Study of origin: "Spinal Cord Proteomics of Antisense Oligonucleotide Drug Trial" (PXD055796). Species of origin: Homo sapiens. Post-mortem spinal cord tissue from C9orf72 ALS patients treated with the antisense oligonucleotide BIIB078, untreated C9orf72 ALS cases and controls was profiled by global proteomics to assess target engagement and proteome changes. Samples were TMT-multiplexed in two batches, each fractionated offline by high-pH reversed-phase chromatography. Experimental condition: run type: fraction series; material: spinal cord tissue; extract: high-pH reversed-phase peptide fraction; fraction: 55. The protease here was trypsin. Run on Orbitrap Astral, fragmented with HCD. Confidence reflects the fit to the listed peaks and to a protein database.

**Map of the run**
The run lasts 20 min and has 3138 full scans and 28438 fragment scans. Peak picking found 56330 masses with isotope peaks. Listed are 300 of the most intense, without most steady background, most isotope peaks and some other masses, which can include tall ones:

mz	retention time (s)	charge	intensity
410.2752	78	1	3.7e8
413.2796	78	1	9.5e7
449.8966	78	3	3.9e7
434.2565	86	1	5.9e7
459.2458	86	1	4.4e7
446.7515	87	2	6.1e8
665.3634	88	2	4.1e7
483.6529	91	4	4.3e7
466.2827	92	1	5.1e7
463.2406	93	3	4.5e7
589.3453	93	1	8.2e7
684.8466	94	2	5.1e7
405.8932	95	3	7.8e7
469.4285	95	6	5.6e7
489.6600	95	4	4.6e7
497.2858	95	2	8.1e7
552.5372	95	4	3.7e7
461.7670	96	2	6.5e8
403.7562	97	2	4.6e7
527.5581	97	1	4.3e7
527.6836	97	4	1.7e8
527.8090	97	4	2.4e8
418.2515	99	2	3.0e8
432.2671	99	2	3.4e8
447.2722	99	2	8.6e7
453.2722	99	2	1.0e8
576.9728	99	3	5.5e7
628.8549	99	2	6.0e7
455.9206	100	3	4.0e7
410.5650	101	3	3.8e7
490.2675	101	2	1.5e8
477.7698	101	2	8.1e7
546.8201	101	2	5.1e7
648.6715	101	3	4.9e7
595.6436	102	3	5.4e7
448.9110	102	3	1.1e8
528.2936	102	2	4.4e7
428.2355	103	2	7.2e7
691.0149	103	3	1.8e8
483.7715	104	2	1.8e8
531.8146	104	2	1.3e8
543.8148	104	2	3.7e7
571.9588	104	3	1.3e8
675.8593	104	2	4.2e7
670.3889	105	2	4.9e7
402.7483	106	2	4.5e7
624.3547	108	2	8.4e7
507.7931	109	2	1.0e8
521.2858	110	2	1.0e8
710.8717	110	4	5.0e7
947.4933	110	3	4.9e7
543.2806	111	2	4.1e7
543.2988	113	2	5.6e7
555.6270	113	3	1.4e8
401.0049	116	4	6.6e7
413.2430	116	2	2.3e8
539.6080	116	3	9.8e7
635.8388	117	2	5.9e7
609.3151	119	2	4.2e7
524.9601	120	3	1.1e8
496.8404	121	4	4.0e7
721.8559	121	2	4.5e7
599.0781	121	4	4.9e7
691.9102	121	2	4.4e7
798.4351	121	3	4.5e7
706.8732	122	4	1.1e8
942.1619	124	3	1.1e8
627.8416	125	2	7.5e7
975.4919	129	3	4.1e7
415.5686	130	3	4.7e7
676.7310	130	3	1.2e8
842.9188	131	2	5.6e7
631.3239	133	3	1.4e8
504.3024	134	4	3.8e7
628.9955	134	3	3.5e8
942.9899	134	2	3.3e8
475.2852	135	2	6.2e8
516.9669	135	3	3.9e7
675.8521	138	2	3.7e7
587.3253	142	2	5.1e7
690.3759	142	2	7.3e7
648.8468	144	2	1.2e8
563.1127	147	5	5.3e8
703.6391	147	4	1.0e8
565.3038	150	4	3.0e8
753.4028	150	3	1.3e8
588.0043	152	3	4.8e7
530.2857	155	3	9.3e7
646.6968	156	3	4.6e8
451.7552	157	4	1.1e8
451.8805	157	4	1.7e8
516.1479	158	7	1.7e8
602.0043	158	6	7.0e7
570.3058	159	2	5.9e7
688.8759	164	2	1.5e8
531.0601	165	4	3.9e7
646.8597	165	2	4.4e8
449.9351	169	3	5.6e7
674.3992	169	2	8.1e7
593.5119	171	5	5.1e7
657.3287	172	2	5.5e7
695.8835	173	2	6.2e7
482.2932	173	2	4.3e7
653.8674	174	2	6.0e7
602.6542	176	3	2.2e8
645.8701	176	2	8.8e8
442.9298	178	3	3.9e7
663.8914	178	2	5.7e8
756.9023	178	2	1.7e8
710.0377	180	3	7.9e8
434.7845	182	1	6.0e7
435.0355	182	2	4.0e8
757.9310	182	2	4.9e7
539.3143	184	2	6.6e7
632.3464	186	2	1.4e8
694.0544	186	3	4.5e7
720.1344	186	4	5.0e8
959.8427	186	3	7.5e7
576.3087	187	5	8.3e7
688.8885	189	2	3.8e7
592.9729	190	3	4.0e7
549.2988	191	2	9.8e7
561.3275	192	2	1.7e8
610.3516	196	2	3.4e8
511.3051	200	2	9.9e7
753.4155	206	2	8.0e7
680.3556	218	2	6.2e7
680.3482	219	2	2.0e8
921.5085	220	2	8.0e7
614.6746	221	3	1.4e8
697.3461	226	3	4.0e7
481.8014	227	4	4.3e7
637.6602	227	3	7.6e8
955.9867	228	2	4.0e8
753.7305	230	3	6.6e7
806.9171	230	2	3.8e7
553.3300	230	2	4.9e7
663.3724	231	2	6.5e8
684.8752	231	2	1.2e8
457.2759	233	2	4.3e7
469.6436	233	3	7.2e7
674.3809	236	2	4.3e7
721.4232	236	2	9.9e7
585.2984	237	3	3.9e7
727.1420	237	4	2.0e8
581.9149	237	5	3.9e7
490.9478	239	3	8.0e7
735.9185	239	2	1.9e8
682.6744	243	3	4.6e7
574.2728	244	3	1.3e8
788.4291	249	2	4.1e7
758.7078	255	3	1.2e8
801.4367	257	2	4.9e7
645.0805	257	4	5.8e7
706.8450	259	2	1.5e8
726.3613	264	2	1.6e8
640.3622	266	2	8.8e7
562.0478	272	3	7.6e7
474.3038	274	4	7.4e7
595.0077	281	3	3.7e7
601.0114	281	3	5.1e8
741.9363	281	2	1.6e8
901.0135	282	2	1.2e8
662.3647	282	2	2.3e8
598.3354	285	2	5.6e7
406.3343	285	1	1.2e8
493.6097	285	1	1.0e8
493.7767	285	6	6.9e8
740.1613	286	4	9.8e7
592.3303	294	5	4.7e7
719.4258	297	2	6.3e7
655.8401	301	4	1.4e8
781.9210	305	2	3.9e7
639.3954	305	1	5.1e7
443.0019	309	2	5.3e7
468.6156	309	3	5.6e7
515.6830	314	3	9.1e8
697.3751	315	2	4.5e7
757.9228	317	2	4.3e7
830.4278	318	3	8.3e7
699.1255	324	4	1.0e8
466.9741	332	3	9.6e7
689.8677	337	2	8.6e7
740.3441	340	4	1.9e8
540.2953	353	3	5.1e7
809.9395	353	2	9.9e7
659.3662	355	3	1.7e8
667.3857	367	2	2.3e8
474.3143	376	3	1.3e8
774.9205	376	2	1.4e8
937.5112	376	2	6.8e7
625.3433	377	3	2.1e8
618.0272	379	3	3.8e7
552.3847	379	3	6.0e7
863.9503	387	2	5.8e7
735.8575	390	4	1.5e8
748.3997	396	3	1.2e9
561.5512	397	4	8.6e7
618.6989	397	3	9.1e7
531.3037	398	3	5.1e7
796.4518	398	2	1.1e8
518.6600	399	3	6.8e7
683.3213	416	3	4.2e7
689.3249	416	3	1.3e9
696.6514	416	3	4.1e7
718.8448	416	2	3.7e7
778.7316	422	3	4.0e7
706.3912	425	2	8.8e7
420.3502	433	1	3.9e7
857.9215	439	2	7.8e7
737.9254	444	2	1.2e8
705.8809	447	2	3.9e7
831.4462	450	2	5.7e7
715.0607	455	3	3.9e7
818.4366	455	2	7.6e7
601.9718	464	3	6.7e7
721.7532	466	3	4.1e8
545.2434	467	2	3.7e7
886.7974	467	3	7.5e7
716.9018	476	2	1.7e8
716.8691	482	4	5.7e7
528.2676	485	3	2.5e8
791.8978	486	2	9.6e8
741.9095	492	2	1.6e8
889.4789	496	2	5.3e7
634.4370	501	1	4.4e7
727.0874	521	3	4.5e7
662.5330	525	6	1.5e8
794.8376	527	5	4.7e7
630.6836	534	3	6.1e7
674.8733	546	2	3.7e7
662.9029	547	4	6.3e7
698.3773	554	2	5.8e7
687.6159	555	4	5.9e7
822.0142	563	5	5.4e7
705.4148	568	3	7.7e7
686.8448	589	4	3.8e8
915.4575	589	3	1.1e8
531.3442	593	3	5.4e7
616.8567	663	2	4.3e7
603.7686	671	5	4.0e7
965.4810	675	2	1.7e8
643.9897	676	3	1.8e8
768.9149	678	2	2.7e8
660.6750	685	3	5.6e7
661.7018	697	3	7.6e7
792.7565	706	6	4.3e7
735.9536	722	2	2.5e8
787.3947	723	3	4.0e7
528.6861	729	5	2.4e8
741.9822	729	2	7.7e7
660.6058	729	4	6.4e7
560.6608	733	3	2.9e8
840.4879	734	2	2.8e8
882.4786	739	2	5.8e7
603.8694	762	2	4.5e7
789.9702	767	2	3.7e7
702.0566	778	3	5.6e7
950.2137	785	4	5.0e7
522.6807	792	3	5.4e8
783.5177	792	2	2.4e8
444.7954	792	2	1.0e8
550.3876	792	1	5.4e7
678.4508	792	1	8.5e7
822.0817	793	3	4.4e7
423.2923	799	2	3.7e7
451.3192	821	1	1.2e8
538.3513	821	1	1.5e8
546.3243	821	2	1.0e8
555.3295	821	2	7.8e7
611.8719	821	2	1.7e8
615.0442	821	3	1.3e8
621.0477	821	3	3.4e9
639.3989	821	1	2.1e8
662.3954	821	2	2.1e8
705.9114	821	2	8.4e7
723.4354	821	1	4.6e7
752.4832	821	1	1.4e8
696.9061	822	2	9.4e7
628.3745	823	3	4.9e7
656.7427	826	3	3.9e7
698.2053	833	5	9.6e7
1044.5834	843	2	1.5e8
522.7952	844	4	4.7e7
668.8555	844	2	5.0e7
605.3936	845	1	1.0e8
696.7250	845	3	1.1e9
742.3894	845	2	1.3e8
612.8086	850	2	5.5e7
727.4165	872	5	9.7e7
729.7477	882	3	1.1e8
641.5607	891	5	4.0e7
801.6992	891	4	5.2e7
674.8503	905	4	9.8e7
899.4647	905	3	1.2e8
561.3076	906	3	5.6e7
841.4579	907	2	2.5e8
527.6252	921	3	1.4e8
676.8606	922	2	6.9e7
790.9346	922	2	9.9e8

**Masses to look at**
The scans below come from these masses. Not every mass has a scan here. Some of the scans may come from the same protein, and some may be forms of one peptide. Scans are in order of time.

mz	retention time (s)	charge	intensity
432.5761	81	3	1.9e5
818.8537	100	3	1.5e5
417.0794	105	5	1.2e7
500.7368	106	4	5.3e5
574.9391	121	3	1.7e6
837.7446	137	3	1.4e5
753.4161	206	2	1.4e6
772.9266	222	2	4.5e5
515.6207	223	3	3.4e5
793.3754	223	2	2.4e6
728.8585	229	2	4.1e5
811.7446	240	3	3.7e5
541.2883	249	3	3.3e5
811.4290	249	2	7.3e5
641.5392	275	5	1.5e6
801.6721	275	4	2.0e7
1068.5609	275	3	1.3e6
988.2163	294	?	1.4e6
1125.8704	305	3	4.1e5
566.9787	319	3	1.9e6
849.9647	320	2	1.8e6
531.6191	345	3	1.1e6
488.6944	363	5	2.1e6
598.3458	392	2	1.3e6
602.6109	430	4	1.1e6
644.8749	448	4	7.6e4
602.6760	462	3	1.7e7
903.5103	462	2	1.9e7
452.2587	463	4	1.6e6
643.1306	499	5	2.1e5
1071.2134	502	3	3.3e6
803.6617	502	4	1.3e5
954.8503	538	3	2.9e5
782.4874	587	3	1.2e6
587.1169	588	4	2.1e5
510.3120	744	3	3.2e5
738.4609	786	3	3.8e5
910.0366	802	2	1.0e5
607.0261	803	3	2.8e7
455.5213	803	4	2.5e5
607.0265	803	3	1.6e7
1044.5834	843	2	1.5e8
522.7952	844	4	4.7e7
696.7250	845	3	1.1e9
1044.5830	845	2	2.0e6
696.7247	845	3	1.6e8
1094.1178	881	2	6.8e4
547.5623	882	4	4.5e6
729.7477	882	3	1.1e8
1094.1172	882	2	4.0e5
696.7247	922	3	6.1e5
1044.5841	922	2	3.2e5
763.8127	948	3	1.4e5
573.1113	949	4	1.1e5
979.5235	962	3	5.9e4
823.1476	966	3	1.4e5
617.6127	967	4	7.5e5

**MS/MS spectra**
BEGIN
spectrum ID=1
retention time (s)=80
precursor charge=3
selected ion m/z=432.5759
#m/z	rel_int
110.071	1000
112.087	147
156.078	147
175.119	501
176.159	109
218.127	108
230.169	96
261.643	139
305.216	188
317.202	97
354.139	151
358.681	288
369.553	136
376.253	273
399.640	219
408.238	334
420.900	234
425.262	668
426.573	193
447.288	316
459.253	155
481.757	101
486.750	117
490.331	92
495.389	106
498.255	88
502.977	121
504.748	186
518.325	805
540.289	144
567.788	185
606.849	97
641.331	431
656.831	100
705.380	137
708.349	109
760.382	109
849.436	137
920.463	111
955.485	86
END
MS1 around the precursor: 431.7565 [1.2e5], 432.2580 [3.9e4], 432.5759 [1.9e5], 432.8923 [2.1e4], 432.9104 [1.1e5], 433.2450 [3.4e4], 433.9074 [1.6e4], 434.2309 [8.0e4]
Ranking:
1) (tmtpro)-AAAHTDHLR - very high
Peaks accounted for: 110.071 (imm(H)); 112.087 (imm(R-NH3)); 175.119 (y1); 261.643 (y4-H2O²⁺); 305.216 (tag ion); 354.139 (HTD internal); 376.253 (b1); 408.238 (y3-NH3); 425.262 (y3); 426.573 (parent-H2O³⁺); 447.288 (b2); 490.331 (a3); 518.325 (b3); 540.289 (y4); 641.331 (y5); 760.382 (y6-H2O); 849.436 (y7); 920.463 (y8)

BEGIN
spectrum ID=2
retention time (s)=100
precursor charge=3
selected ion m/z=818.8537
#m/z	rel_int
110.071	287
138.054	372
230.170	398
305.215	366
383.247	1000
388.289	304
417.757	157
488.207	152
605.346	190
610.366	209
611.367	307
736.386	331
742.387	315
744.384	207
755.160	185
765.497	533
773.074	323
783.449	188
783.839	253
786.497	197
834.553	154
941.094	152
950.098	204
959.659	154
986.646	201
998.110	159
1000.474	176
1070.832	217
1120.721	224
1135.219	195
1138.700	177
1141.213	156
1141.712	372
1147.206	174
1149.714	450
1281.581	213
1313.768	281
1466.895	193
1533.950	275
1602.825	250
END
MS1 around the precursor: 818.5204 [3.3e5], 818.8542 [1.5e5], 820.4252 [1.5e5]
Ranking:
1) (tmtpro)-LHK(tmtpro)PGK(tmtpro)DASK(tmtpro)R selected as M+1 - low
Peaks accounted for: 110.071 (imm(H)); 305.215 (tag ion); 383.247 (y4²⁺); 765.497 (y4); 941.094 (y9-H2O²⁺); 950.098 (y9²⁺); 959.659 (a3); 1141.712 (b5); 1466.895 (y8)

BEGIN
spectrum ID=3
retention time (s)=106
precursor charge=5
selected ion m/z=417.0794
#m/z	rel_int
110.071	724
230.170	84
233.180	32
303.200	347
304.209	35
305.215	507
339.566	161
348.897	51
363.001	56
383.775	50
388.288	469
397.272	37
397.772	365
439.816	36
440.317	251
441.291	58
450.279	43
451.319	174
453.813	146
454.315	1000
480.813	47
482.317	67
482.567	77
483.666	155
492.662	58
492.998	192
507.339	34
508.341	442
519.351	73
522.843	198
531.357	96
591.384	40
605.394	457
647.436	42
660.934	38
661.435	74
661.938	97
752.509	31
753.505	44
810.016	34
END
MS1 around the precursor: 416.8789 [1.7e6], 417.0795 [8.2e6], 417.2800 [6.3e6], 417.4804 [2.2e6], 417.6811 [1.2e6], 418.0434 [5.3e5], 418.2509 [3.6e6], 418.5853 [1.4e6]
Ranking:
1) (tmtpro)-GK(tmtpro)LHK(tmtpro)PGK(tmtpro) - very high
Peaks accounted for: 110.071 (imm(H)); 303.200 (y3²⁺); 305.215 (tag ion); 348.897 (b4³⁺); 397.772 (b2²⁺); 451.319 (y1); 454.315 (b3²⁺); 492.998 (b5³⁺); 508.341 (y2); 519.351 (y4²⁺); 522.843 (b4²⁺); 605.394 (y3)

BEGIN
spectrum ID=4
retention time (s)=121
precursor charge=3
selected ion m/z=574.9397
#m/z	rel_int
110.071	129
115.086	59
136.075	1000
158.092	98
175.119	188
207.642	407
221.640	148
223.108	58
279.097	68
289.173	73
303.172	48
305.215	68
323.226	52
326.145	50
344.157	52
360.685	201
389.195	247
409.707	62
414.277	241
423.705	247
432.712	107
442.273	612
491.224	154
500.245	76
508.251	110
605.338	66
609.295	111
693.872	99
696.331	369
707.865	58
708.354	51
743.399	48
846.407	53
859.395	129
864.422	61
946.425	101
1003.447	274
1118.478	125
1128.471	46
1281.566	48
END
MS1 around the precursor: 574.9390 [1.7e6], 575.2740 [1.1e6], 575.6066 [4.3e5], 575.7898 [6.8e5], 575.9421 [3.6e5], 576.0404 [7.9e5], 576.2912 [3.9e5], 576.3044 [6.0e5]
Ranking:
1) (tmtpro)-HYDGSYSTFGER - very high
Peaks accounted for: 110.071 (imm(H)); 136.075 (imm(Y)); 158.092 (y1-NH3); 175.119 (y1); 221.640 (b1²⁺); 279.097 (YD internal); 303.172 (b2²⁺); 305.215 (tag ion); 344.157 (y3-NH3); 360.685 (b3²⁺); 389.195 (b4²⁺); 414.277 (a1); 423.705 (b5-H2O²⁺); 432.712 (b5²⁺); 442.273 (b1); 491.224 (y4-NH3); 508.251 (y4); 605.338 (b2); 609.295 (y5); 696.331 (y6); 846.407 (b5-H2O); 859.395 (y7); 864.422 (b5); 946.425 (y8); 1003.447 (y9); 1118.478 (y10)

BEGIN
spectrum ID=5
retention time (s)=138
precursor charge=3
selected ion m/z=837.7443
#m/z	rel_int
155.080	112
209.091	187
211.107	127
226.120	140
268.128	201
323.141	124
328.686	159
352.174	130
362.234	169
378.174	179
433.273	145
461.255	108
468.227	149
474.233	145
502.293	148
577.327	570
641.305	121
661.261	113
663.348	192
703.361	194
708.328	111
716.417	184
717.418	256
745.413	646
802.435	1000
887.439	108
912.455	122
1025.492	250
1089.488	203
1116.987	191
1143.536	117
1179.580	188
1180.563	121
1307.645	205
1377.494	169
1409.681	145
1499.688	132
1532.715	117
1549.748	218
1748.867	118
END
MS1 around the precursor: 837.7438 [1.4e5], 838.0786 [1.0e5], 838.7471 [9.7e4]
Ranking:
1) (tmtpro)-GASGPAGPP(ox)GAQGPP(ox)GLQGM(ox)P(ox)GER - very low
Peaks accounted for: 155.080 (GP internal); 211.107 (PP(ox) internal); 226.120 (GPA internal); 268.128 (GPP(ox) internal); 362.234 (b1); 433.273 (b2); 474.233 (y4); 502.293 (b3-H2O); 577.327 (b4); 661.261 (y6-NH3); 717.418 (a6); 745.413 (b6); 802.435 (b7); 912.455 (y9-CH4SO); 1025.492 (y10-CH4SO); 1089.488 (y10); 1307.645 (b13-H2O); 1499.688 (y15)

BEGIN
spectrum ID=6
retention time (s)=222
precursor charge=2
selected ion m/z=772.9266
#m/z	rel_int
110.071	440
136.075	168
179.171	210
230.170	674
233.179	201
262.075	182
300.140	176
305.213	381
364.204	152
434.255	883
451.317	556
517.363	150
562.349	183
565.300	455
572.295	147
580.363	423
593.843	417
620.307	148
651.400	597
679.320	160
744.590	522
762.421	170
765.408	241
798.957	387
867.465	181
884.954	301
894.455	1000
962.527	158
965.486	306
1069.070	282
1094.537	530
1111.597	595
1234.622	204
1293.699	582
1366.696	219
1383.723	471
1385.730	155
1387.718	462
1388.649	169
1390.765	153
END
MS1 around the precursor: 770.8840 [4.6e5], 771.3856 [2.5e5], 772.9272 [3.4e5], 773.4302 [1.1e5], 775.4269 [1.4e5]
Ranking:
1) (tmtpro)-EMTVEAEK(tmtpro) - very high
Peaks accounted for: 305.213 (tag ion); 434.255 (b1); 451.317 (y1); 562.349 (y2-H2O); 565.300 (b2); 580.363 (y2); 651.400 (y3); 762.421 (y4-H2O); 765.408 (b4); 894.455 (b5); 965.486 (b6); 1094.537 (b7); 1111.597 (y7)

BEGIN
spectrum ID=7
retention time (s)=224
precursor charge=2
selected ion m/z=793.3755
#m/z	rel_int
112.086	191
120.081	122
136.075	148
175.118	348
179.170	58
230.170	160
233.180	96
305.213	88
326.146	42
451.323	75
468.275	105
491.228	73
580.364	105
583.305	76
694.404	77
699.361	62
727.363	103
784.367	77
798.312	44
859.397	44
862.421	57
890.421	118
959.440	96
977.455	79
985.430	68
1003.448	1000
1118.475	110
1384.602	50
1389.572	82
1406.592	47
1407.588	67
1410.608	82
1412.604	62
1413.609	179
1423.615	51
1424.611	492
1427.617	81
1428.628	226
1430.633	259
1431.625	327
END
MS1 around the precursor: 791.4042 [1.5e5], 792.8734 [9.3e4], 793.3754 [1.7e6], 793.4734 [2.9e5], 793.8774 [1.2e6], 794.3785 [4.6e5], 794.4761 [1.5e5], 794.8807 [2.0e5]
Relative to scan 4, this peptide measures about 137.06 Da lighter. Recurring here: scan 4's y1, y7, y9 and y10. Moved by the same mass: scan 4's b2 to 468.275 (b1 here), b5 to 727.363 (b4 here).
Ranking:
1) (tmtpro)-YDGSYSTFGER - very high
Peaks accounted for: 112.086 (imm(R-NH3)); 120.081 (imm(F)); 136.075 (imm(Y)); 175.118 (y1); 305.213 (tag ion); 468.275 (b1); 491.228 (y4-NH3); 583.305 (b2); 699.361 (a4); 727.363 (b4); 784.367 (parent-H2O²⁺); 859.397 (y7); 862.421 (a5); 890.421 (b5); 959.440 (b6-H2O); 977.455 (b6); 985.430 (y9-H2O); 1003.448 (y9); 1118.475 (y10)

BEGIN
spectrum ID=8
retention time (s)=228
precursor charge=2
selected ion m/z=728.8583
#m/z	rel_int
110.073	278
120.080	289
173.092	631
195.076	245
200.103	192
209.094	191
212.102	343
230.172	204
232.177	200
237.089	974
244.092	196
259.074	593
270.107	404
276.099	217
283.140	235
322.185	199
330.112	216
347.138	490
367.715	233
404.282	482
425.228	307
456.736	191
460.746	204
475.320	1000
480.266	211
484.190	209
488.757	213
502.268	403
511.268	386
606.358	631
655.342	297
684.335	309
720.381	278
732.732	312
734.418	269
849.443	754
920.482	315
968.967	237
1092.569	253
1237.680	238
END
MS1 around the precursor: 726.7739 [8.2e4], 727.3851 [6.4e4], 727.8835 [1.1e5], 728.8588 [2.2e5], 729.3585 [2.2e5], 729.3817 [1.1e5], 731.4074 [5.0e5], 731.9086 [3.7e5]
Ranking:
1) (tmtpro)-VAMQDATAQM(ox)A - very high
Peaks accounted for: 173.092 (y2-CH4SO); 237.089 (y2); 347.138 (y3-H2O); 404.282 (b1); 475.320 (b2); 606.358 (b3); 734.418 (b4); 849.443 (b5); 920.482 (b6); 1092.569 (b8)

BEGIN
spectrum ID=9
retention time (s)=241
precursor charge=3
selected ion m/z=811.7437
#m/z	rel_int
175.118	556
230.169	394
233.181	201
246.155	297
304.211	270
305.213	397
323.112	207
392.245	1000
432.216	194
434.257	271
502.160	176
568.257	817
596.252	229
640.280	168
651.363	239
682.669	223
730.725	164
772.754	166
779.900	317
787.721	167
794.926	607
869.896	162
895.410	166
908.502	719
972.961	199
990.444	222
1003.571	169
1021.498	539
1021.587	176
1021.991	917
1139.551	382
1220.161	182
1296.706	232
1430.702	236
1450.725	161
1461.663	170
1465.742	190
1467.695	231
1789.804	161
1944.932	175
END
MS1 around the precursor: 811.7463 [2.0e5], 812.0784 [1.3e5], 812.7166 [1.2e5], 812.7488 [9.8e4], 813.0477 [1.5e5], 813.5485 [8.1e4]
Ranking:
1) (tmtpro)-SPPC(cam)EDFSVTGESEK(tmtpro)R - high
Peaks accounted for: 175.118 (y1); 304.211 (y2²⁺); 305.213 (tag ion); 392.245 (b1); 502.160 (PC(cam)ED internal); 779.900 (y11²⁺); 972.961 (y14²⁺); 990.444 (b6); 1021.498 (y15²⁺); 1021.991 (y15²⁺+i); 1296.706 (y9); 1944.932 (y14)

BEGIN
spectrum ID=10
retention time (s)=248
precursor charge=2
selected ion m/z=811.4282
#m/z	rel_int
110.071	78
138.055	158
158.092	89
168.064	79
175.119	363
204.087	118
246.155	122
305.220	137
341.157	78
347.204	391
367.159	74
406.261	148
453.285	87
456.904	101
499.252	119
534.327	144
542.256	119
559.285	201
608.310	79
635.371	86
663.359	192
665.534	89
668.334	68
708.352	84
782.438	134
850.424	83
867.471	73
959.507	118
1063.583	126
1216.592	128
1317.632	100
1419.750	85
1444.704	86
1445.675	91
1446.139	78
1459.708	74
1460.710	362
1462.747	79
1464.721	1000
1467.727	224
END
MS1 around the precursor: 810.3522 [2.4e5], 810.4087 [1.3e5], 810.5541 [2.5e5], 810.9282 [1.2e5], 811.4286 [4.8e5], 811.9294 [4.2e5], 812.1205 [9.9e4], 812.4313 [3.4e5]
Ranking:
1) (tmtpro)-TQEFGPVPDTAR - very high
Peaks accounted for: 158.092 (y1-NH3); 175.119 (y1); 246.155 (y2); 347.204 (y3); 406.261 (b1); 534.327 (b2); 542.256 (y5-NH3); 559.285 (y5); 635.371 (a3); 663.359 (b3); 850.424 (b5-NH3); 959.507 (y9); 1063.583 (b7); 1216.592 (y11)

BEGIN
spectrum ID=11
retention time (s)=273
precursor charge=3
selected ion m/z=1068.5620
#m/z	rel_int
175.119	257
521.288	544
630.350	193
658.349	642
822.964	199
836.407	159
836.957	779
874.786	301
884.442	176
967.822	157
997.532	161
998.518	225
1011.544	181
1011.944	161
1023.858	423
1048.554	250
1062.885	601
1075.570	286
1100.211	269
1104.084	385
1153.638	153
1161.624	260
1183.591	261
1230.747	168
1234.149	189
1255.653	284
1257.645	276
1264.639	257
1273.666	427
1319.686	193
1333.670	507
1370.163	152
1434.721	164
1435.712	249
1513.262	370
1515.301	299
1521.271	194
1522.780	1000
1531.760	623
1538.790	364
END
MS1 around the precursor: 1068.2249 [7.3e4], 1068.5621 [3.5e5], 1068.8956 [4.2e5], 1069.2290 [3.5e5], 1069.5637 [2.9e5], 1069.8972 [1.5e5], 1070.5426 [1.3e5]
Ranking:
1) (tmtpro)-TDHPEIGEGK(tmtpro)PTPALSEEASSSSIR - high
Peaks accounted for: 175.119 (y1); 521.288 (b2); 630.350 (a3); 658.349 (b3); 836.407 (y8); 836.957 (b10²⁺); 884.442 (b5); 997.532 (b6); 1011.544 (b14-NH3²⁺); 1062.885 (parent-NH3³⁺); 1075.570 (y18²⁺); 1104.084 (y19²⁺); 1183.591 (b8); 1264.639 (y22-H2O²⁺); 1273.666 (y22²⁺); 1319.686 (b20-NH3²⁺); 1333.670 (y13); 1434.721 (y14); 1435.712 (y14+i); 1515.301 (b24²⁺); 1531.760 (y15)

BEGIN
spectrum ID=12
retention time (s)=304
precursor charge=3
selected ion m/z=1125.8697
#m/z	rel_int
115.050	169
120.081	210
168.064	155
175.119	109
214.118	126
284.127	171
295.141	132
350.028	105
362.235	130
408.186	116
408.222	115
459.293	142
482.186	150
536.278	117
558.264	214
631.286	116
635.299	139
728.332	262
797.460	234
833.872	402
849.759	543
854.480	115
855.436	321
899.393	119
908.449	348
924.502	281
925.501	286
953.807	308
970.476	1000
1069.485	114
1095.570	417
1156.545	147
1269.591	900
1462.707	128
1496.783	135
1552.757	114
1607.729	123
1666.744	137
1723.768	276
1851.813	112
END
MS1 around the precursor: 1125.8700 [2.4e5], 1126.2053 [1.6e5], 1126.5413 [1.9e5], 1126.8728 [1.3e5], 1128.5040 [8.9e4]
Ranking:
1) (tmtpro)-GPP(ox)GPAGAP(ox)GPQGFQGNPGEP(ox)GEP(ox)GVSGPMGPR - very low
2) (tmtpro)-GPP(ox)GPAGAP(ox)GPQGFQGNPGEP(ox)GEPGVSGPM(ox)GPR - very low
Peaks accounted for (top candidate): 120.081 (imm(F)); 175.119 (y1); 362.235 (b1); 459.293 (b2); 558.264 (PQGFQ internal); 635.299 (y13²⁺); 728.332 (y15²⁺); 797.460 (b6); 833.872 (y17²⁺); 854.480 (b7); 925.501 (b8); 970.476 (y10); 1095.570 (b10); 1156.545 (y12); 1269.591 (y13); 1666.744 (y17); 1723.768 (y18); 1851.813 (y19)

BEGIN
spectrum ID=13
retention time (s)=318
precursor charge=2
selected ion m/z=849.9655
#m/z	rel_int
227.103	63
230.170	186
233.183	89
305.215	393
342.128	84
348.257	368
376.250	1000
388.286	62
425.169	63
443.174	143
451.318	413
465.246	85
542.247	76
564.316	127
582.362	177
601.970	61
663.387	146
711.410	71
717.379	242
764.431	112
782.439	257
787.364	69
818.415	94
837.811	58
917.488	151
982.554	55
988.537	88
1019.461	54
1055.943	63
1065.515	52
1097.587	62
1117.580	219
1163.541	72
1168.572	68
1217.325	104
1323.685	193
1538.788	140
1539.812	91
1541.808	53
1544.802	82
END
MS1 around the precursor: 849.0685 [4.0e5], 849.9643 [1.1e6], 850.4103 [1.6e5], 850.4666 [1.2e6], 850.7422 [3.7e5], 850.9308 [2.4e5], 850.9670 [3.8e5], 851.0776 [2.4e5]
Ranking:
1) (tmtpro)-APEDTVAEMK(tmtpro) - very high
Peaks accounted for: 227.103 (PE internal); 305.215 (tag ion); 342.128 (PED internal); 348.257 (a1); 376.250 (b1); 451.318 (y1); 542.247 (PEDTV internal); 582.362 (y2); 711.410 (y3); 717.379 (b4); 764.431 (y4-H2O); 782.439 (y4); 818.415 (b5); 917.488 (b6); 982.554 (y6); 988.537 (b7); 1097.587 (y7); 1117.580 (b8); 1323.685 (y9)

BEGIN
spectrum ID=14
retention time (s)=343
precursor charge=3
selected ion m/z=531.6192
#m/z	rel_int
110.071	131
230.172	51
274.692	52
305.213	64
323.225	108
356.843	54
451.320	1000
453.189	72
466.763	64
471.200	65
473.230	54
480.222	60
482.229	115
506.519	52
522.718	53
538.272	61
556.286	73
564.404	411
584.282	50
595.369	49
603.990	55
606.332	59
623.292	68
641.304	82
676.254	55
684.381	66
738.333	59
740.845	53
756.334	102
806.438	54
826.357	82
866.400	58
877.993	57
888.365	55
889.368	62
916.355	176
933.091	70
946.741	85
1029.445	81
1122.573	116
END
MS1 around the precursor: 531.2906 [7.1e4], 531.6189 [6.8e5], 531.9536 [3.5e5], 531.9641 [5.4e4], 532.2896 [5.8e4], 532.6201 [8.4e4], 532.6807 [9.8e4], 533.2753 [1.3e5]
Ranking:
1) EFHGLGDC(cam)IIK(tmtpro) - very high
Peaks accounted for: 110.071 (imm(H)); 305.213 (tag ion); 451.320 (y1); 453.189 (b4-H2O); 471.200 (b4); 556.286 (a5); 564.404 (y2); 584.282 (b5); 623.292 (b6-H2O); 641.304 (b6); 756.334 (b7); 888.365 (a8); 889.368 (a8+i); 916.355 (b8); 1029.445 (b9)

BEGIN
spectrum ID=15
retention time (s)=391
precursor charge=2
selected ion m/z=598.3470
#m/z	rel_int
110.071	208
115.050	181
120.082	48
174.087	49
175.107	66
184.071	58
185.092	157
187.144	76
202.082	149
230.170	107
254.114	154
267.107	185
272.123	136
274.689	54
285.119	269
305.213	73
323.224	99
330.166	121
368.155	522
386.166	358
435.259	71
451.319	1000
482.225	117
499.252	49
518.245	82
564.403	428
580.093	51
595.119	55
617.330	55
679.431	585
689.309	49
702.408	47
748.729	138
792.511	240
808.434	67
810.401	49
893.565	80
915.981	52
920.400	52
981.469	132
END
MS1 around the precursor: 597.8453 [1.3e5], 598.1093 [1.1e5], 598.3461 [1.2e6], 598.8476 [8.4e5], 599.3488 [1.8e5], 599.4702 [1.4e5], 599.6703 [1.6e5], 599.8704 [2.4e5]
Ranking:
1) NSTTDILK(tmtpro) - moderate
2) NSTTIDLK(tmtpro) - very low
Peaks accounted for (top candidate): 174.087 (a2); 184.071 (b2-H2O); 202.082 (b2); 285.119 (b3-H2O); 305.213 (tag ion); 330.166 (TDI internal); 386.166 (b4-H2O); 451.319 (y1); 564.403 (y2); 792.511 (y4); 893.565 (y5)

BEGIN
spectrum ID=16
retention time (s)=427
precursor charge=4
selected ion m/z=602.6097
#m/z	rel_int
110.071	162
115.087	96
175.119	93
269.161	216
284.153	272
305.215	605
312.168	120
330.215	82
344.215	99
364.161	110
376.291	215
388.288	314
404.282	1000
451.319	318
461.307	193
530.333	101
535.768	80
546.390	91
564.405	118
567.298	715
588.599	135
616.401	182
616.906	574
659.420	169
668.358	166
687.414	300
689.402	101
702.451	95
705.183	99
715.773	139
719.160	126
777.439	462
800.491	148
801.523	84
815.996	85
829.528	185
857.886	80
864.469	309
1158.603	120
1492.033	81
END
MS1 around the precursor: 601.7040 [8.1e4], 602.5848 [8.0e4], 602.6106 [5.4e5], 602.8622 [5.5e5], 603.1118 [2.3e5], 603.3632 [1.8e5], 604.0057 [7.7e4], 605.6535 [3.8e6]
Ranking:
1) (tmtpro)-VPWLK(tmtpro)PGR(cit)SPLPSHAR - high
Peaks accounted for: 110.071 (imm(H)); 175.119 (y1); 284.153 (y5²⁺); 305.215 (tag ion); 312.168 (PGR(cit) internal); 376.291 (a1); 404.282 (b1); 546.390 (LK(tmtpro) internal); 567.298 (y5); 616.906 (b5²⁺); 659.420 (a3); 687.414 (b3); 777.439 (y7); 800.491 (b4); 815.996 (b9²⁺); 829.528 (PWLK(tmtpro) internal); 864.469 (y8); 1158.603 (y11-NH3)

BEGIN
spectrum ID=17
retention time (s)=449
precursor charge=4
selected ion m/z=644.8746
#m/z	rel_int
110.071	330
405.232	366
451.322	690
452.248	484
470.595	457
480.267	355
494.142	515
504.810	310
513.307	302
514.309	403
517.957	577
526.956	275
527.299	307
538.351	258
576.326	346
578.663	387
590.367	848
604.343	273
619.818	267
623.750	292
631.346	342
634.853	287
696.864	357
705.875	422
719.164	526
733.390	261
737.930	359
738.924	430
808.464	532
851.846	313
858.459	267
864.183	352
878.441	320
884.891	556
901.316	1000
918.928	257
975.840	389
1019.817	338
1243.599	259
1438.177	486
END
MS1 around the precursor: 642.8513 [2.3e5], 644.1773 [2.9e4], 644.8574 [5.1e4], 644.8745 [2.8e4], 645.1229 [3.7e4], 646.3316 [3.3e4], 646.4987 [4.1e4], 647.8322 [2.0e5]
Ranking: unidentified

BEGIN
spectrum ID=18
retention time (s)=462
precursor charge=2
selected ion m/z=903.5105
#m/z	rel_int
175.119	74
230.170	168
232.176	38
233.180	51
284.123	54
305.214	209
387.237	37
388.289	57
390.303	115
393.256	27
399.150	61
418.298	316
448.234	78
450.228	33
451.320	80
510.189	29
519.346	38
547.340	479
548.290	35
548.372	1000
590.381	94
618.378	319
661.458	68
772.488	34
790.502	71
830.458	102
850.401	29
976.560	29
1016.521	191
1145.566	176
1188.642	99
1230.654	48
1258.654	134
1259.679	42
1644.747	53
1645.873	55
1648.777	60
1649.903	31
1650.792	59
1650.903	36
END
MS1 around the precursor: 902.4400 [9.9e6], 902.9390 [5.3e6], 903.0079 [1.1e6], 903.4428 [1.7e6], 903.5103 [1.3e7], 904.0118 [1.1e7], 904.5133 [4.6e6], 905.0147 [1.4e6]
Ranking:
1) (tmtpro)-LEAPDADELPK(tmtpro) - very high
Peaks accounted for: 284.123 (APD internal); 305.214 (tag ion); 390.303 (a1); 399.150 (PDAD internal); 418.298 (b1); 451.320 (y1); 519.346 (a2); 547.340 (b2); 548.372 (y2); 590.381 (a3); 618.378 (b3); 661.458 (y3); 772.488 (y4-H2O); 790.502 (y4); 830.458 (b5); 976.560 (y6); 1016.521 (b7); 1145.566 (b8); 1188.642 (y8); 1230.654 (a9); 1258.654 (b9); 1259.679 (y9)

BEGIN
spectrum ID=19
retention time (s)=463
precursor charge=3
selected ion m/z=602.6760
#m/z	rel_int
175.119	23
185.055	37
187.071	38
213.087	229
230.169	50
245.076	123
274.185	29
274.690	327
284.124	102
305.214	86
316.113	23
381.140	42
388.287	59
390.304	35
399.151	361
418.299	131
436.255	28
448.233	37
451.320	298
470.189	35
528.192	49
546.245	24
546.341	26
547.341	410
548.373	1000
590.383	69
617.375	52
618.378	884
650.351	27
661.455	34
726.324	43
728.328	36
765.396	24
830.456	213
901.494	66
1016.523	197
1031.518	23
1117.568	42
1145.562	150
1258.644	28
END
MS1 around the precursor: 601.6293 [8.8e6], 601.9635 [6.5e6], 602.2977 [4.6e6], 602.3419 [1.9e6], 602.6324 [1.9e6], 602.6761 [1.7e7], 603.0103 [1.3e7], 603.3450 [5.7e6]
Same neutral mass as scan 18, in a different charge state and at about the same time. Shared peaks include that scan's b3, b5, b7, b8, b9, y1, y2 and y3.
Ranking:
1) (tmtpro)-LEAPDADELPK(tmtpro) - very high
Peaks accounted for: 187.071 (DA internal); 213.087 (PD internal); 245.076 (DE internal); 274.690 (y2²⁺); 284.124 (APD internal); 305.214 (tag ion); 316.113 (ADE internal); 390.304 (a1); 399.151 (PDAD internal); 418.299 (b1); 451.320 (y1); 528.192 (PDADE internal); 547.341 (b2); 548.373 (y2); 590.383 (a3); 618.378 (b3); 661.455 (y3); 830.456 (b5); 901.494 (b6); 1016.523 (b7); 1117.568 (a8); 1145.562 (b8); 1258.644 (b9)

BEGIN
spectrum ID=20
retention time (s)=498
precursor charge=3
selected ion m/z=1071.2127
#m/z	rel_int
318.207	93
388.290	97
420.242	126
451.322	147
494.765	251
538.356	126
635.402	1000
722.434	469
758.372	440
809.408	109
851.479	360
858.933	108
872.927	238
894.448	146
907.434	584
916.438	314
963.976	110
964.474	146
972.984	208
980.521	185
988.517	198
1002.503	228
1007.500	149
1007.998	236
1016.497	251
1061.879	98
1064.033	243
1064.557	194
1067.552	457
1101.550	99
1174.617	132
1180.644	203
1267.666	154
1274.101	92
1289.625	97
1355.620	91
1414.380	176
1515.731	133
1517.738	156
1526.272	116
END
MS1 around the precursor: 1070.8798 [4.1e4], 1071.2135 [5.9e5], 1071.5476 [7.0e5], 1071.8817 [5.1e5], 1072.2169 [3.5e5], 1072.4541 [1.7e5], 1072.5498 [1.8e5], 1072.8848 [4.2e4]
Ranking:
1) (tmtpro)-DRWPEVSPEDTQSLSLSEESPSK(tmtpro) - very high
Peaks accounted for: 318.207 (y3²⁺); 420.242 (b1); 451.322 (y1); 494.765 (b5²⁺); 538.356 (y2); 635.402 (y3); 722.434 (y4); 758.372 (b10²⁺); 851.479 (y5); 872.927 (b12²⁺); 907.434 (b13-H2O²⁺); 916.438 (b13²⁺); 963.976 (b14-H2O²⁺); 964.474 (b14-NH3²⁺); 972.984 (b14²⁺); 980.521 (y6); 988.517 (b5); 1007.500 (b15-H2O²⁺); 1007.998 (b15-NH3²⁺); 1016.497 (b15²⁺); 1064.033 (b16-H2O²⁺); 1067.552 (y7); 1174.617 (b7); 1180.644 (y8); 1267.666 (y9); 1515.731 (b10)

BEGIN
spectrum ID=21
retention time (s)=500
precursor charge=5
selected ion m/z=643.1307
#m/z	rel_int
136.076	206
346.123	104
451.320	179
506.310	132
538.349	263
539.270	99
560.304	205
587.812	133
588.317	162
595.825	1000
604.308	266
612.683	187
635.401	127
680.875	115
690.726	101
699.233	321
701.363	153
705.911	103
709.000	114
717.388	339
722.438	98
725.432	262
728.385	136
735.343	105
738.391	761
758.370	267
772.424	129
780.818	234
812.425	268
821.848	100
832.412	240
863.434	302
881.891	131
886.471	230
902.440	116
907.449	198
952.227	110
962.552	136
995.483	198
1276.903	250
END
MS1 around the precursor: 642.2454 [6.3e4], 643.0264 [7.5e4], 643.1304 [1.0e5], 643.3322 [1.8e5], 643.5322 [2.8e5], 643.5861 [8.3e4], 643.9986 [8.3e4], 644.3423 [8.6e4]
Same neutral mass as scan 20, at another charge and at about the same time. Shared peaks include that scan's b10²⁺, y1, y2, y3 and y4.
Ranking:
1) (tmtpro)-DRWPEVSPEDTQSLSLSEESPSK(tmtpro) - high
Peaks accounted for: 451.320 (y1); 538.349 (y2); 587.812 (b7²⁺); 588.317 (b7²⁺+i); 635.401 (y3); 722.438 (y4); 758.370 (b10²⁺); 907.449 (b13-H2O²⁺)

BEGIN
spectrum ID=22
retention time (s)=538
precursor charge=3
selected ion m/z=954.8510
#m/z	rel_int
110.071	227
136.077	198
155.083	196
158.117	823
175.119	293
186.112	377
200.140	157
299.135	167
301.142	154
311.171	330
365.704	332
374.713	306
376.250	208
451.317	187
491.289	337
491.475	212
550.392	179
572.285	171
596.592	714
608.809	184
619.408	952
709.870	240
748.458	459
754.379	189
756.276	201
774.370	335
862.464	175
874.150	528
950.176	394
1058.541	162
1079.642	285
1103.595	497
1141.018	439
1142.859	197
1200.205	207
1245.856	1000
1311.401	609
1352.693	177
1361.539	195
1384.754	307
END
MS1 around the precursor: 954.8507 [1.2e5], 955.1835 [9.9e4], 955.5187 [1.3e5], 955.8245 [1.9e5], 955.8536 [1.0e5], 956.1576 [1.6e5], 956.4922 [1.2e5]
Ranking:
1) (tmtpro)-ADGTVNQIEGEATPVNLTEPAK(tmtpro) - high
Peaks accounted for: 376.250 (b1); 451.317 (y1); 619.408 (y3); 748.458 (y4); 862.464 (b6); 1103.595 (b8)

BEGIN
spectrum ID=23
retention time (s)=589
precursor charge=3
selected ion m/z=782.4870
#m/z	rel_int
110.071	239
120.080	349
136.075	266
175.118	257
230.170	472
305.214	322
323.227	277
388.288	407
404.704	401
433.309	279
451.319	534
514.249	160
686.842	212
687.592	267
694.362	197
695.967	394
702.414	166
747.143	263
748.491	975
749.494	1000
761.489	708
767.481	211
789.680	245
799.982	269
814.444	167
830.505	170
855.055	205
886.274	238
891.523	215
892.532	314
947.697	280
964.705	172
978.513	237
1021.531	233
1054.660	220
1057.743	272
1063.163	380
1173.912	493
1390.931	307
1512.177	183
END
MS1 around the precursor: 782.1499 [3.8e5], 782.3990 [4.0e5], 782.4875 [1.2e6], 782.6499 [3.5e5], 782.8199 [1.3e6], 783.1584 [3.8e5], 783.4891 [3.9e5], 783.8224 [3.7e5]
Ranking:
1) (tmtpro)-M(ox)VSGFIPLK(tmtpro)PTVK(tmtpro) - high
Peaks accounted for: 120.080 (imm(F)); 305.214 (tag ion); 433.309 (y1-H2O); 451.319 (y1); 695.967 (y7²⁺); 748.491 (y4); 891.523 (b6-CH4SO); 1390.931 (y7)

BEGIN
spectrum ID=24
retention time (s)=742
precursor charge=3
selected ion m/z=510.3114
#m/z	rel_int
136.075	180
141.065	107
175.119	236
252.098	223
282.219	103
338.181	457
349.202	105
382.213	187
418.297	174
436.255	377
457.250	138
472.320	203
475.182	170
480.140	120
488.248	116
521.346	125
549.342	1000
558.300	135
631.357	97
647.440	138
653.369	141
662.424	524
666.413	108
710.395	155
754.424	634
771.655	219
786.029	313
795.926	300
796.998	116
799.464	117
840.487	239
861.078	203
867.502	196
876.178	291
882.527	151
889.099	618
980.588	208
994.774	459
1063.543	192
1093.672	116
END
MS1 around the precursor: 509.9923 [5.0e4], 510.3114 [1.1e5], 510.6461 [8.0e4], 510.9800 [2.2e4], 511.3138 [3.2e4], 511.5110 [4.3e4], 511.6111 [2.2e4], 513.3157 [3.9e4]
Ranking:
1) (tmtpro)-MILLT(-h2o)LTGQPR - low
2) (tmtpro)-MILLTLT(-h2o)GQPR - very low
Peaks accounted for (top candidate): 175.119 (y1); 436.255 (b1); 457.250 (y4); 521.346 (a2); 549.342 (b2); 558.300 (y5); 653.369 (y6-H2O); 662.424 (b3); 754.424 (y7); 867.502 (y8); 980.588 (y9); 1093.672 (y10)

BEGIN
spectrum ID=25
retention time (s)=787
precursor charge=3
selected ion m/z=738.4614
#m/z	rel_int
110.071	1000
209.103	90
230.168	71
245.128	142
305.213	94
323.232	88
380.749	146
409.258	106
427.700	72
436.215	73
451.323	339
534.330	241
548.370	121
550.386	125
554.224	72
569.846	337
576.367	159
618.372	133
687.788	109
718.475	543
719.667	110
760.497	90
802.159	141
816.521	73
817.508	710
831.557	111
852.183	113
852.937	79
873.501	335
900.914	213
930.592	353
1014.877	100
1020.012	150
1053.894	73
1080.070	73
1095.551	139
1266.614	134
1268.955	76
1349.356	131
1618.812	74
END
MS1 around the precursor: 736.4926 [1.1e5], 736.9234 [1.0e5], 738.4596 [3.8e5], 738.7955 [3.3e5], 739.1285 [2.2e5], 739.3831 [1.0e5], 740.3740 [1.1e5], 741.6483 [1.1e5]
Ranking:
1) (tmtpro)-SLALAGIHAPFLPAVK(tmtpro) - very high
Peaks accounted for: 110.071 (imm(H)); 209.103 (HA internal); 245.128 (PF internal); 305.213 (tag ion); 451.323 (y1); 534.330 (b8²⁺); 548.370 (a3); 550.386 (y2); 569.846 (b9²⁺); 576.367 (b3); 618.372 (b10²⁺); 718.475 (y4); 760.497 (b5); 817.508 (b6); 831.557 (y5); 930.592 (b7)

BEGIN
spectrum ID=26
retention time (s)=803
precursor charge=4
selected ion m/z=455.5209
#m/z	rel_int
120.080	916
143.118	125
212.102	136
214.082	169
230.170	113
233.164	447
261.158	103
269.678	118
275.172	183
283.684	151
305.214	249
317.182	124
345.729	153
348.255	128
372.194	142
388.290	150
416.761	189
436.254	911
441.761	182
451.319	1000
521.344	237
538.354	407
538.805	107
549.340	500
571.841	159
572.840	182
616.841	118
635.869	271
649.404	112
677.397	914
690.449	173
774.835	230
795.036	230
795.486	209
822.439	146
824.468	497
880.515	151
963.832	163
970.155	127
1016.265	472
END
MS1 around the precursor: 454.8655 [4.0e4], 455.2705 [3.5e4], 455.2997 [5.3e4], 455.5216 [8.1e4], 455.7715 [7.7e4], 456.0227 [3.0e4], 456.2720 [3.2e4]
Ranking:
1) (tmtpro)-MLQFISSGLSK(tmtpro) - very high
Peaks accounted for: 120.080 (imm(F)); 233.164 (FI-CO internal); 261.158 (FI internal); 269.678 (y2²⁺); 305.214 (tag ion); 345.729 (y4-H2O²⁺); 436.254 (b1); 441.761 (y6²⁺); 451.319 (y1); 521.344 (a2); 538.354 (y2); 549.340 (b2); 571.841 (y8²⁺); 635.869 (y9²⁺); 649.404 (a3); 677.397 (b3); 690.449 (y4-H2O); 795.486 (y5); 824.468 (b4)

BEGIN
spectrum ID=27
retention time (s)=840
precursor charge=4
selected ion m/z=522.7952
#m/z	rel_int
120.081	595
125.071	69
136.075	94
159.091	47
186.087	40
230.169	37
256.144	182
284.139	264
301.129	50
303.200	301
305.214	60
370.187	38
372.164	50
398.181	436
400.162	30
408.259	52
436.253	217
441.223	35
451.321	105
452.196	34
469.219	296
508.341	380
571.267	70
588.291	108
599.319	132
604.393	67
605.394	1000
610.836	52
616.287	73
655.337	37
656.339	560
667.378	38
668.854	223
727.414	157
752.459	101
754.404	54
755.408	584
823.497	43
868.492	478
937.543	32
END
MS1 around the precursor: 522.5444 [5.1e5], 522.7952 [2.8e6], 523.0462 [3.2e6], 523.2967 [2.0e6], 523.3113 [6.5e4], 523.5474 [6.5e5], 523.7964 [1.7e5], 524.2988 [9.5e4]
Ranking:
1) (tmtpro)-MYGVLPWNAFPGK(tmtpro) - very high
Peaks accounted for: 120.081 (imm(F)); 136.075 (imm(Y)); 159.091 (imm(W)); 186.087 (NA internal); 256.144 (PW-CO internal); 284.139 (PW internal); 301.129 (WN internal); 303.200 (y3²⁺); 305.214 (tag ion); 372.164 (WNA internal); 398.181 (PWN internal); 408.259 (a1); 436.253 (b1); 451.321 (y1); 469.219 (PWNA internal); 508.341 (y2); 599.319 (b2); 605.394 (y3); 610.836 (y8²⁺); 616.287 (PWNAF internal); 656.339 (b3); 667.378 (y9²⁺); 727.414 (a4); 752.459 (y4); 755.408 (b4); 823.497 (y5); 868.492 (b5); 937.543 (y6)

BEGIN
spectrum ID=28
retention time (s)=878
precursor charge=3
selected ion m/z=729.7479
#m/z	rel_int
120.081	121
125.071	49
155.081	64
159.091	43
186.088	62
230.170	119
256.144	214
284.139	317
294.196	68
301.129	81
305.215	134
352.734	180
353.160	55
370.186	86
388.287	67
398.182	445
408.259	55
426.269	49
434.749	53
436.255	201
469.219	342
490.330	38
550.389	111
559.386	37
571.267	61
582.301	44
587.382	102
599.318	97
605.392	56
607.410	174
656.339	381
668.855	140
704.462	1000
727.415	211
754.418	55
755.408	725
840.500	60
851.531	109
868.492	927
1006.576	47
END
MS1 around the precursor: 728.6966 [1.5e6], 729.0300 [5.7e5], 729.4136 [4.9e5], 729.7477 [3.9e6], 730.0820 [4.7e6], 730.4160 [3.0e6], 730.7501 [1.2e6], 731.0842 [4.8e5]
Against scan 27, the neutral mass is about 99.07 Da heavier. The peaks in common include that scan's b1, b2, b3, b4 and b5. Moved by the same mass, divided by the ion's charge: scan 27's y1 to 550.389 (y2 here), y2 to 607.410 (y3 here), y3 to 704.462 (y4 here), y3²⁺ to 352.734 (y4²⁺ here), y4 to 851.531 (y5 here).
Ranking:
1) (tmtpro)-MYGVLPWNAFPGK(tmtpro)V - very high
Peaks accounted for: 120.081 (imm(F)); 155.081 (PG internal); 159.091 (imm(W)); 186.088 (NA internal); 256.144 (PW-CO internal); 284.139 (PW internal); 301.129 (WN internal); 305.215 (tag ion); 352.734 (y4²⁺); 398.182 (PWN internal); 408.259 (a1); 426.269 (y5²⁺); 436.255 (b1); 469.219 (PWNA internal); 490.330 (GK(tmtpro) internal); 550.389 (y2); 587.382 (PGK(tmtpro) internal); 599.318 (b2); 607.410 (y3); 656.339 (b3); 704.462 (y4); 727.415 (a4); 755.408 (b4); 840.500 (a5); 851.531 (y5); 868.492 (b5)

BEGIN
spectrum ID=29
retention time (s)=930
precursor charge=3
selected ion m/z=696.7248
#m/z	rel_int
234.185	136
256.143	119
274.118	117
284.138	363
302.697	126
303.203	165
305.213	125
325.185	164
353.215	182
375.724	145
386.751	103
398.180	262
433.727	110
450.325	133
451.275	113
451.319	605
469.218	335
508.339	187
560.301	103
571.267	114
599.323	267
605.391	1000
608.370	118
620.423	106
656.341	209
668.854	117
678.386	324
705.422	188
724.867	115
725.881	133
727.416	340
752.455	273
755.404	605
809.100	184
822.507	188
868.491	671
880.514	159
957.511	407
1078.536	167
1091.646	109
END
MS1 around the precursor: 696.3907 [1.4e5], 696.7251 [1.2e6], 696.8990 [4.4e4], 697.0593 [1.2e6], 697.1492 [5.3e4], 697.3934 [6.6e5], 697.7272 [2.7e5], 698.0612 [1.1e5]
Same neutral mass as scan 27, at another charge, but 2 min later. Recurring here: scan 27's b3, b4, b5, y1, y2, y3, y3²⁺ and y4.
Ranking:
1) (tmtpro)-MYGVLPWNAFPGK(tmtpro) - very high
Peaks accounted for: 256.143 (PW-CO internal); 284.138 (PW internal); 303.203 (y3²⁺); 305.213 (tag ion); 398.180 (PWN internal); 451.319 (y1); 469.218 (PWNA internal); 508.339 (y2); 599.323 (b2); 605.391 (y3); 656.341 (b3); 727.416 (a4); 752.455 (y4); 755.404 (b4); 868.491 (b5)

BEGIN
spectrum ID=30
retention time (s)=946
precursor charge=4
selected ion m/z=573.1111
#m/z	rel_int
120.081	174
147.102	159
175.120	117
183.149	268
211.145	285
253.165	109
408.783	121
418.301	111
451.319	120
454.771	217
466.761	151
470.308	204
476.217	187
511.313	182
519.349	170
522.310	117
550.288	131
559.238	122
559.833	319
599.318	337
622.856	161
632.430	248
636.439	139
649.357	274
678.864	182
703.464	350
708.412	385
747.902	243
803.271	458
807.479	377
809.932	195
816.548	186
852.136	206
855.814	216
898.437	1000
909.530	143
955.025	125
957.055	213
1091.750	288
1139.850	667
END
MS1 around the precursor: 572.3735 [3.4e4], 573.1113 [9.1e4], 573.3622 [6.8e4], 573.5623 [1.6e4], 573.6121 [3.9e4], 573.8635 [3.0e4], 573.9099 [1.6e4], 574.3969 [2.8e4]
Ranking:
1) (tmtpro)-ITIALLEIPLTVTHPVVR - very high
Peaks accounted for: 175.120 (y1); 418.301 (b1); 454.771 (y8²⁺); 470.308 (y4); 511.313 (y9²⁺); 519.349 (b2); 559.833 (y10²⁺); 632.430 (b3); 703.464 (b4); 708.412 (y6); 807.479 (y7); 816.548 (b5)

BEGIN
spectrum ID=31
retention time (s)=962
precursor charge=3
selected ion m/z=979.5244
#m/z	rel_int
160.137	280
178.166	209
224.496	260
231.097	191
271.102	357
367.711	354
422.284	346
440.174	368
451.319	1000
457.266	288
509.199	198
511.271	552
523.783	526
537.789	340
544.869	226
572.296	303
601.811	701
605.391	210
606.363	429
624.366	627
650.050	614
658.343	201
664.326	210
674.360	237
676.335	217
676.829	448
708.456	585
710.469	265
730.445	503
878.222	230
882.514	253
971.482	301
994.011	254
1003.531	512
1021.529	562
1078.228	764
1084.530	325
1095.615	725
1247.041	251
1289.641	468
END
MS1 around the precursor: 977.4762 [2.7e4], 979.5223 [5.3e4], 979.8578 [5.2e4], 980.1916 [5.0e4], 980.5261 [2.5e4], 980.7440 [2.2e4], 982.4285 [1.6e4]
Ranking:
1) (tmtpro)-VAMQDATAQMAMLQFISSGLSK(tmtpro) - low
Peaks accounted for: 451.319 (y1); 606.363 (b3); 708.456 (y4); 882.514 (y6); 1021.529 (b7)

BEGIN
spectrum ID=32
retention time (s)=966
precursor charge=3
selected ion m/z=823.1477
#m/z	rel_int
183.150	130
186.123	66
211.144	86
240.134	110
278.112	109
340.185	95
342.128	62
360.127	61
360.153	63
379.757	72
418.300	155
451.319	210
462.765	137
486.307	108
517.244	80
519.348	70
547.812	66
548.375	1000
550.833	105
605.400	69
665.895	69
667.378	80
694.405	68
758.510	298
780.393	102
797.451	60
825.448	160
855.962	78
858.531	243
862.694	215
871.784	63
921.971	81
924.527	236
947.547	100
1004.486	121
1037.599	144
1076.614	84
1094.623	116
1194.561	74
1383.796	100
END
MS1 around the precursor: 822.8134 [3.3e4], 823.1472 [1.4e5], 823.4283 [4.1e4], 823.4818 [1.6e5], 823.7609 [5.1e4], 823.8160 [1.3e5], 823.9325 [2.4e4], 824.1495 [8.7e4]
Ranking:
1) (tmtpro)-LFEMVLGPAAYNVPLPK(tmtpro) - very high
Peaks accounted for: 183.150 (PL-CO internal); 211.144 (PL internal); 240.134 (PAA internal); 278.112 (YN internal); 379.757 (y4²⁺); 418.300 (b1); 451.319 (y1); 486.307 (y6²⁺); 548.375 (y2); 694.405 (b3); 758.510 (y4); 797.451 (a4); 825.448 (b4); 924.527 (b5); 1037.599 (b6); 1076.614 (b7-H2O); 1094.623 (b7)

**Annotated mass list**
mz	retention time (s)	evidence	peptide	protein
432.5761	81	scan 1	(tmtpro)-AAAHTDHLR	IMMT
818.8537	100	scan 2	(tmtpro)-LHK(tmtpro)PGK(tmtpro)DASK(tmtpro)R selected as M+1 (only a guess)	MPZ, if the peptide is right
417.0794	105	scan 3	(tmtpro)-GK(tmtpro)LHK(tmtpro)PGK(tmtpro)	MPZ
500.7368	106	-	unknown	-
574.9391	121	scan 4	(tmtpro)-HYDGSYSTFGER	A2M
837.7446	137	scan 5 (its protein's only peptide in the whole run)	(tmtpro)-GASGPAGPP(ox)GAQGPP(ox)GLQGM(ox)P(ox)GER (only a guess)	COL2A1, if the peptide is right (rests on one peptide)
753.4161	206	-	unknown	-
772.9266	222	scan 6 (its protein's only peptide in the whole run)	(tmtpro)-EMTVEAEK(tmtpro)	ANKIB1 (rests on one peptide)
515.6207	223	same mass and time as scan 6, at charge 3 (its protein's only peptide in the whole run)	(tmtpro)-EMTVEAEK(tmtpro)	ANKIB1 (rests on one peptide)
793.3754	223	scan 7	(tmtpro)-YDGSYSTFGER	A2M
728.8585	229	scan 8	(tmtpro)-VAMQDATAQM(ox)A	ACO2
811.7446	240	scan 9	(tmtpro)-SPPC(cam)EDFSVTGESEK(tmtpro)R	MAP1A
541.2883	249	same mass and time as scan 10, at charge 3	(tmtpro)-TQEFGPVPDTAR	ACO2
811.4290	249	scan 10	(tmtpro)-TQEFGPVPDTAR	ACO2
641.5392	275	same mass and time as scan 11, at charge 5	(tmtpro)-TDHPEIGEGK(tmtpro)PTPALSEEASSSSIR	IMMT
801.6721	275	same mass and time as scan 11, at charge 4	(tmtpro)-TDHPEIGEGK(tmtpro)PTPALSEEASSSSIR	IMMT
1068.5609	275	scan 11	(tmtpro)-TDHPEIGEGK(tmtpro)PTPALSEEASSSSIR	IMMT
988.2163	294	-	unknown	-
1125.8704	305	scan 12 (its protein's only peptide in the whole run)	(tmtpro)-GPP(ox)GPAGAP(ox)GPQGFQGNPGEP(ox)GEP(ox)GVSGPMGPR (only a guess)	COL2A1, if the peptide is right (rests on one peptide)
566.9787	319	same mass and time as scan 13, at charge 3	(tmtpro)-APEDTVAEMK(tmtpro)	MAP1A
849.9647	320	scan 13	(tmtpro)-APEDTVAEMK(tmtpro)	MAP1A
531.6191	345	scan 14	EFHGLGDC(cam)IIK(tmtpro)	SLC25A4
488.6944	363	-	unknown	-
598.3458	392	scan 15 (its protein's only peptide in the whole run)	NSTTDILK(tmtpro) (uncertain)	MIPEP, if the peptide is right (rests on one peptide)
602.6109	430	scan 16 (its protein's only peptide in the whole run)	(tmtpro)-VPWLK(tmtpro)PGR(cit)SPLPSHAR	MBP (rests on one peptide)
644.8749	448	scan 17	unknown	-
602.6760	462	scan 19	(tmtpro)-LEAPDADELPK(tmtpro)	ACO2
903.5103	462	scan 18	(tmtpro)-LEAPDADELPK(tmtpro)	ACO2
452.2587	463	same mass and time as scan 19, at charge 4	(tmtpro)-LEAPDADELPK(tmtpro)	ACO2
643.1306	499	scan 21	(tmtpro)-DRWPEVSPEDTQSLSLSEESPSK(tmtpro)	MAP1A
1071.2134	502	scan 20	(tmtpro)-DRWPEVSPEDTQSLSLSEESPSK(tmtpro)	MAP1A
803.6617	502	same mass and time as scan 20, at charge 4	(tmtpro)-DRWPEVSPEDTQSLSLSEESPSK(tmtpro)	MAP1A
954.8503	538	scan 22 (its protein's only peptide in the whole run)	(tmtpro)-ADGTVNQIEGEATPVNLTEPAK(tmtpro)	APOD (rests on one peptide)
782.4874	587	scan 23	(tmtpro)-M(ox)VSGFIPLK(tmtpro)PTVK(tmtpro)	A2M (or a close relative)
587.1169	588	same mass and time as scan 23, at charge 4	(tmtpro)-M(ox)VSGFIPLK(tmtpro)PTVK(tmtpro)	A2M (or a close relative)
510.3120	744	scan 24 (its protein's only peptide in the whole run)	(tmtpro)-MILLT(-h2o)LTGQPR (uncertain)	MT-ND5, if the peptide is right (rests on one peptide)
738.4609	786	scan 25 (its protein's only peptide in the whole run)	(tmtpro)-SLALAGIHAPFLPAVK(tmtpro)	BAIAP3 (rests on one peptide)
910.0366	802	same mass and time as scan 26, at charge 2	(tmtpro)-MLQFISSGLSK(tmtpro)	ACO2
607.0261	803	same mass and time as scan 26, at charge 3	(tmtpro)-MLQFISSGLSK(tmtpro)	ACO2
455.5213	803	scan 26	(tmtpro)-MLQFISSGLSK(tmtpro)	ACO2
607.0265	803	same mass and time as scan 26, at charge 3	(tmtpro)-MLQFISSGLSK(tmtpro)	ACO2
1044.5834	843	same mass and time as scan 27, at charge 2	(tmtpro)-MYGVLPWNAFPGK(tmtpro)	PLP1
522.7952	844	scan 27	(tmtpro)-MYGVLPWNAFPGK(tmtpro)	PLP1
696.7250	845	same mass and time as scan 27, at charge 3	(tmtpro)-MYGVLPWNAFPGK(tmtpro)	PLP1
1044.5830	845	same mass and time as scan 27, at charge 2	(tmtpro)-MYGVLPWNAFPGK(tmtpro)	PLP1
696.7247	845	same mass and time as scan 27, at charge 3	(tmtpro)-MYGVLPWNAFPGK(tmtpro)	PLP1
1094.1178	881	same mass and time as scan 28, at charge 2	(tmtpro)-MYGVLPWNAFPGK(tmtpro)V	PLP1
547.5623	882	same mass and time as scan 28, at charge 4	(tmtpro)-MYGVLPWNAFPGK(tmtpro)V	PLP1
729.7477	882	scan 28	(tmtpro)-MYGVLPWNAFPGK(tmtpro)V	PLP1
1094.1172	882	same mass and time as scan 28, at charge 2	(tmtpro)-MYGVLPWNAFPGK(tmtpro)V	PLP1
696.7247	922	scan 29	(tmtpro)-MYGVLPWNAFPGK(tmtpro)	PLP1
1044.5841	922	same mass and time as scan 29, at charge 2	(tmtpro)-MYGVLPWNAFPGK(tmtpro)	PLP1
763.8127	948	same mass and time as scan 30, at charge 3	(tmtpro)-ITIALLEIPLTVTHPVVR	A2M
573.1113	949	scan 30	(tmtpro)-ITIALLEIPLTVTHPVVR	A2M
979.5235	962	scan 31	(tmtpro)-VAMQDATAQMAMLQFISSGLSK(tmtpro) (uncertain)	ACO2, if the peptide is right
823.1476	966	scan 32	(tmtpro)-LFEMVLGPAAYNVPLPK(tmtpro)	IMMT
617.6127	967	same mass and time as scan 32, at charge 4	(tmtpro)-LFEMVLGPAAYNVPLPK(tmtpro)	IMMT

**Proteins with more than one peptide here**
- Scans 1, 11 and 32: 3 peptides of MICOS complex subunit MIC60 (IMMT, Q16891). These scans cover residues 85-101, 171-195 and 487-495 of its 758 residues.
- Scans 4, 7, 23 and 30: 4 peptides of Alpha-2-macroglobulin (A2M, P01023). These scans cover residues 1020-1031, 1105-1122 and 1385-1397 of its 1474 residues. 1 of the peptides could also come from a close relative.
- Scans 8, 10, 18, 19 and 26: 4 peptides of Aconitate hydratase, mitochondrial (ACO2, Q99798). These scans cover residues 96-117, 524-534 and 637-648 of its 780 residues. Scan 31 may belong here too.
- Scans 9, 13, 20 and 21: 3 peptides of Microtubule-associated protein 1A (MAP1A, P78559). These scans cover residues 909-924, 1184-1206 and 1510-1519 of its 2803 residues.
- Scans 27, 28 and 29: 2 peptides of Myelin proteolipid protein (PLP1, P60201). These scans cover residues 206-219 of its 277 residues.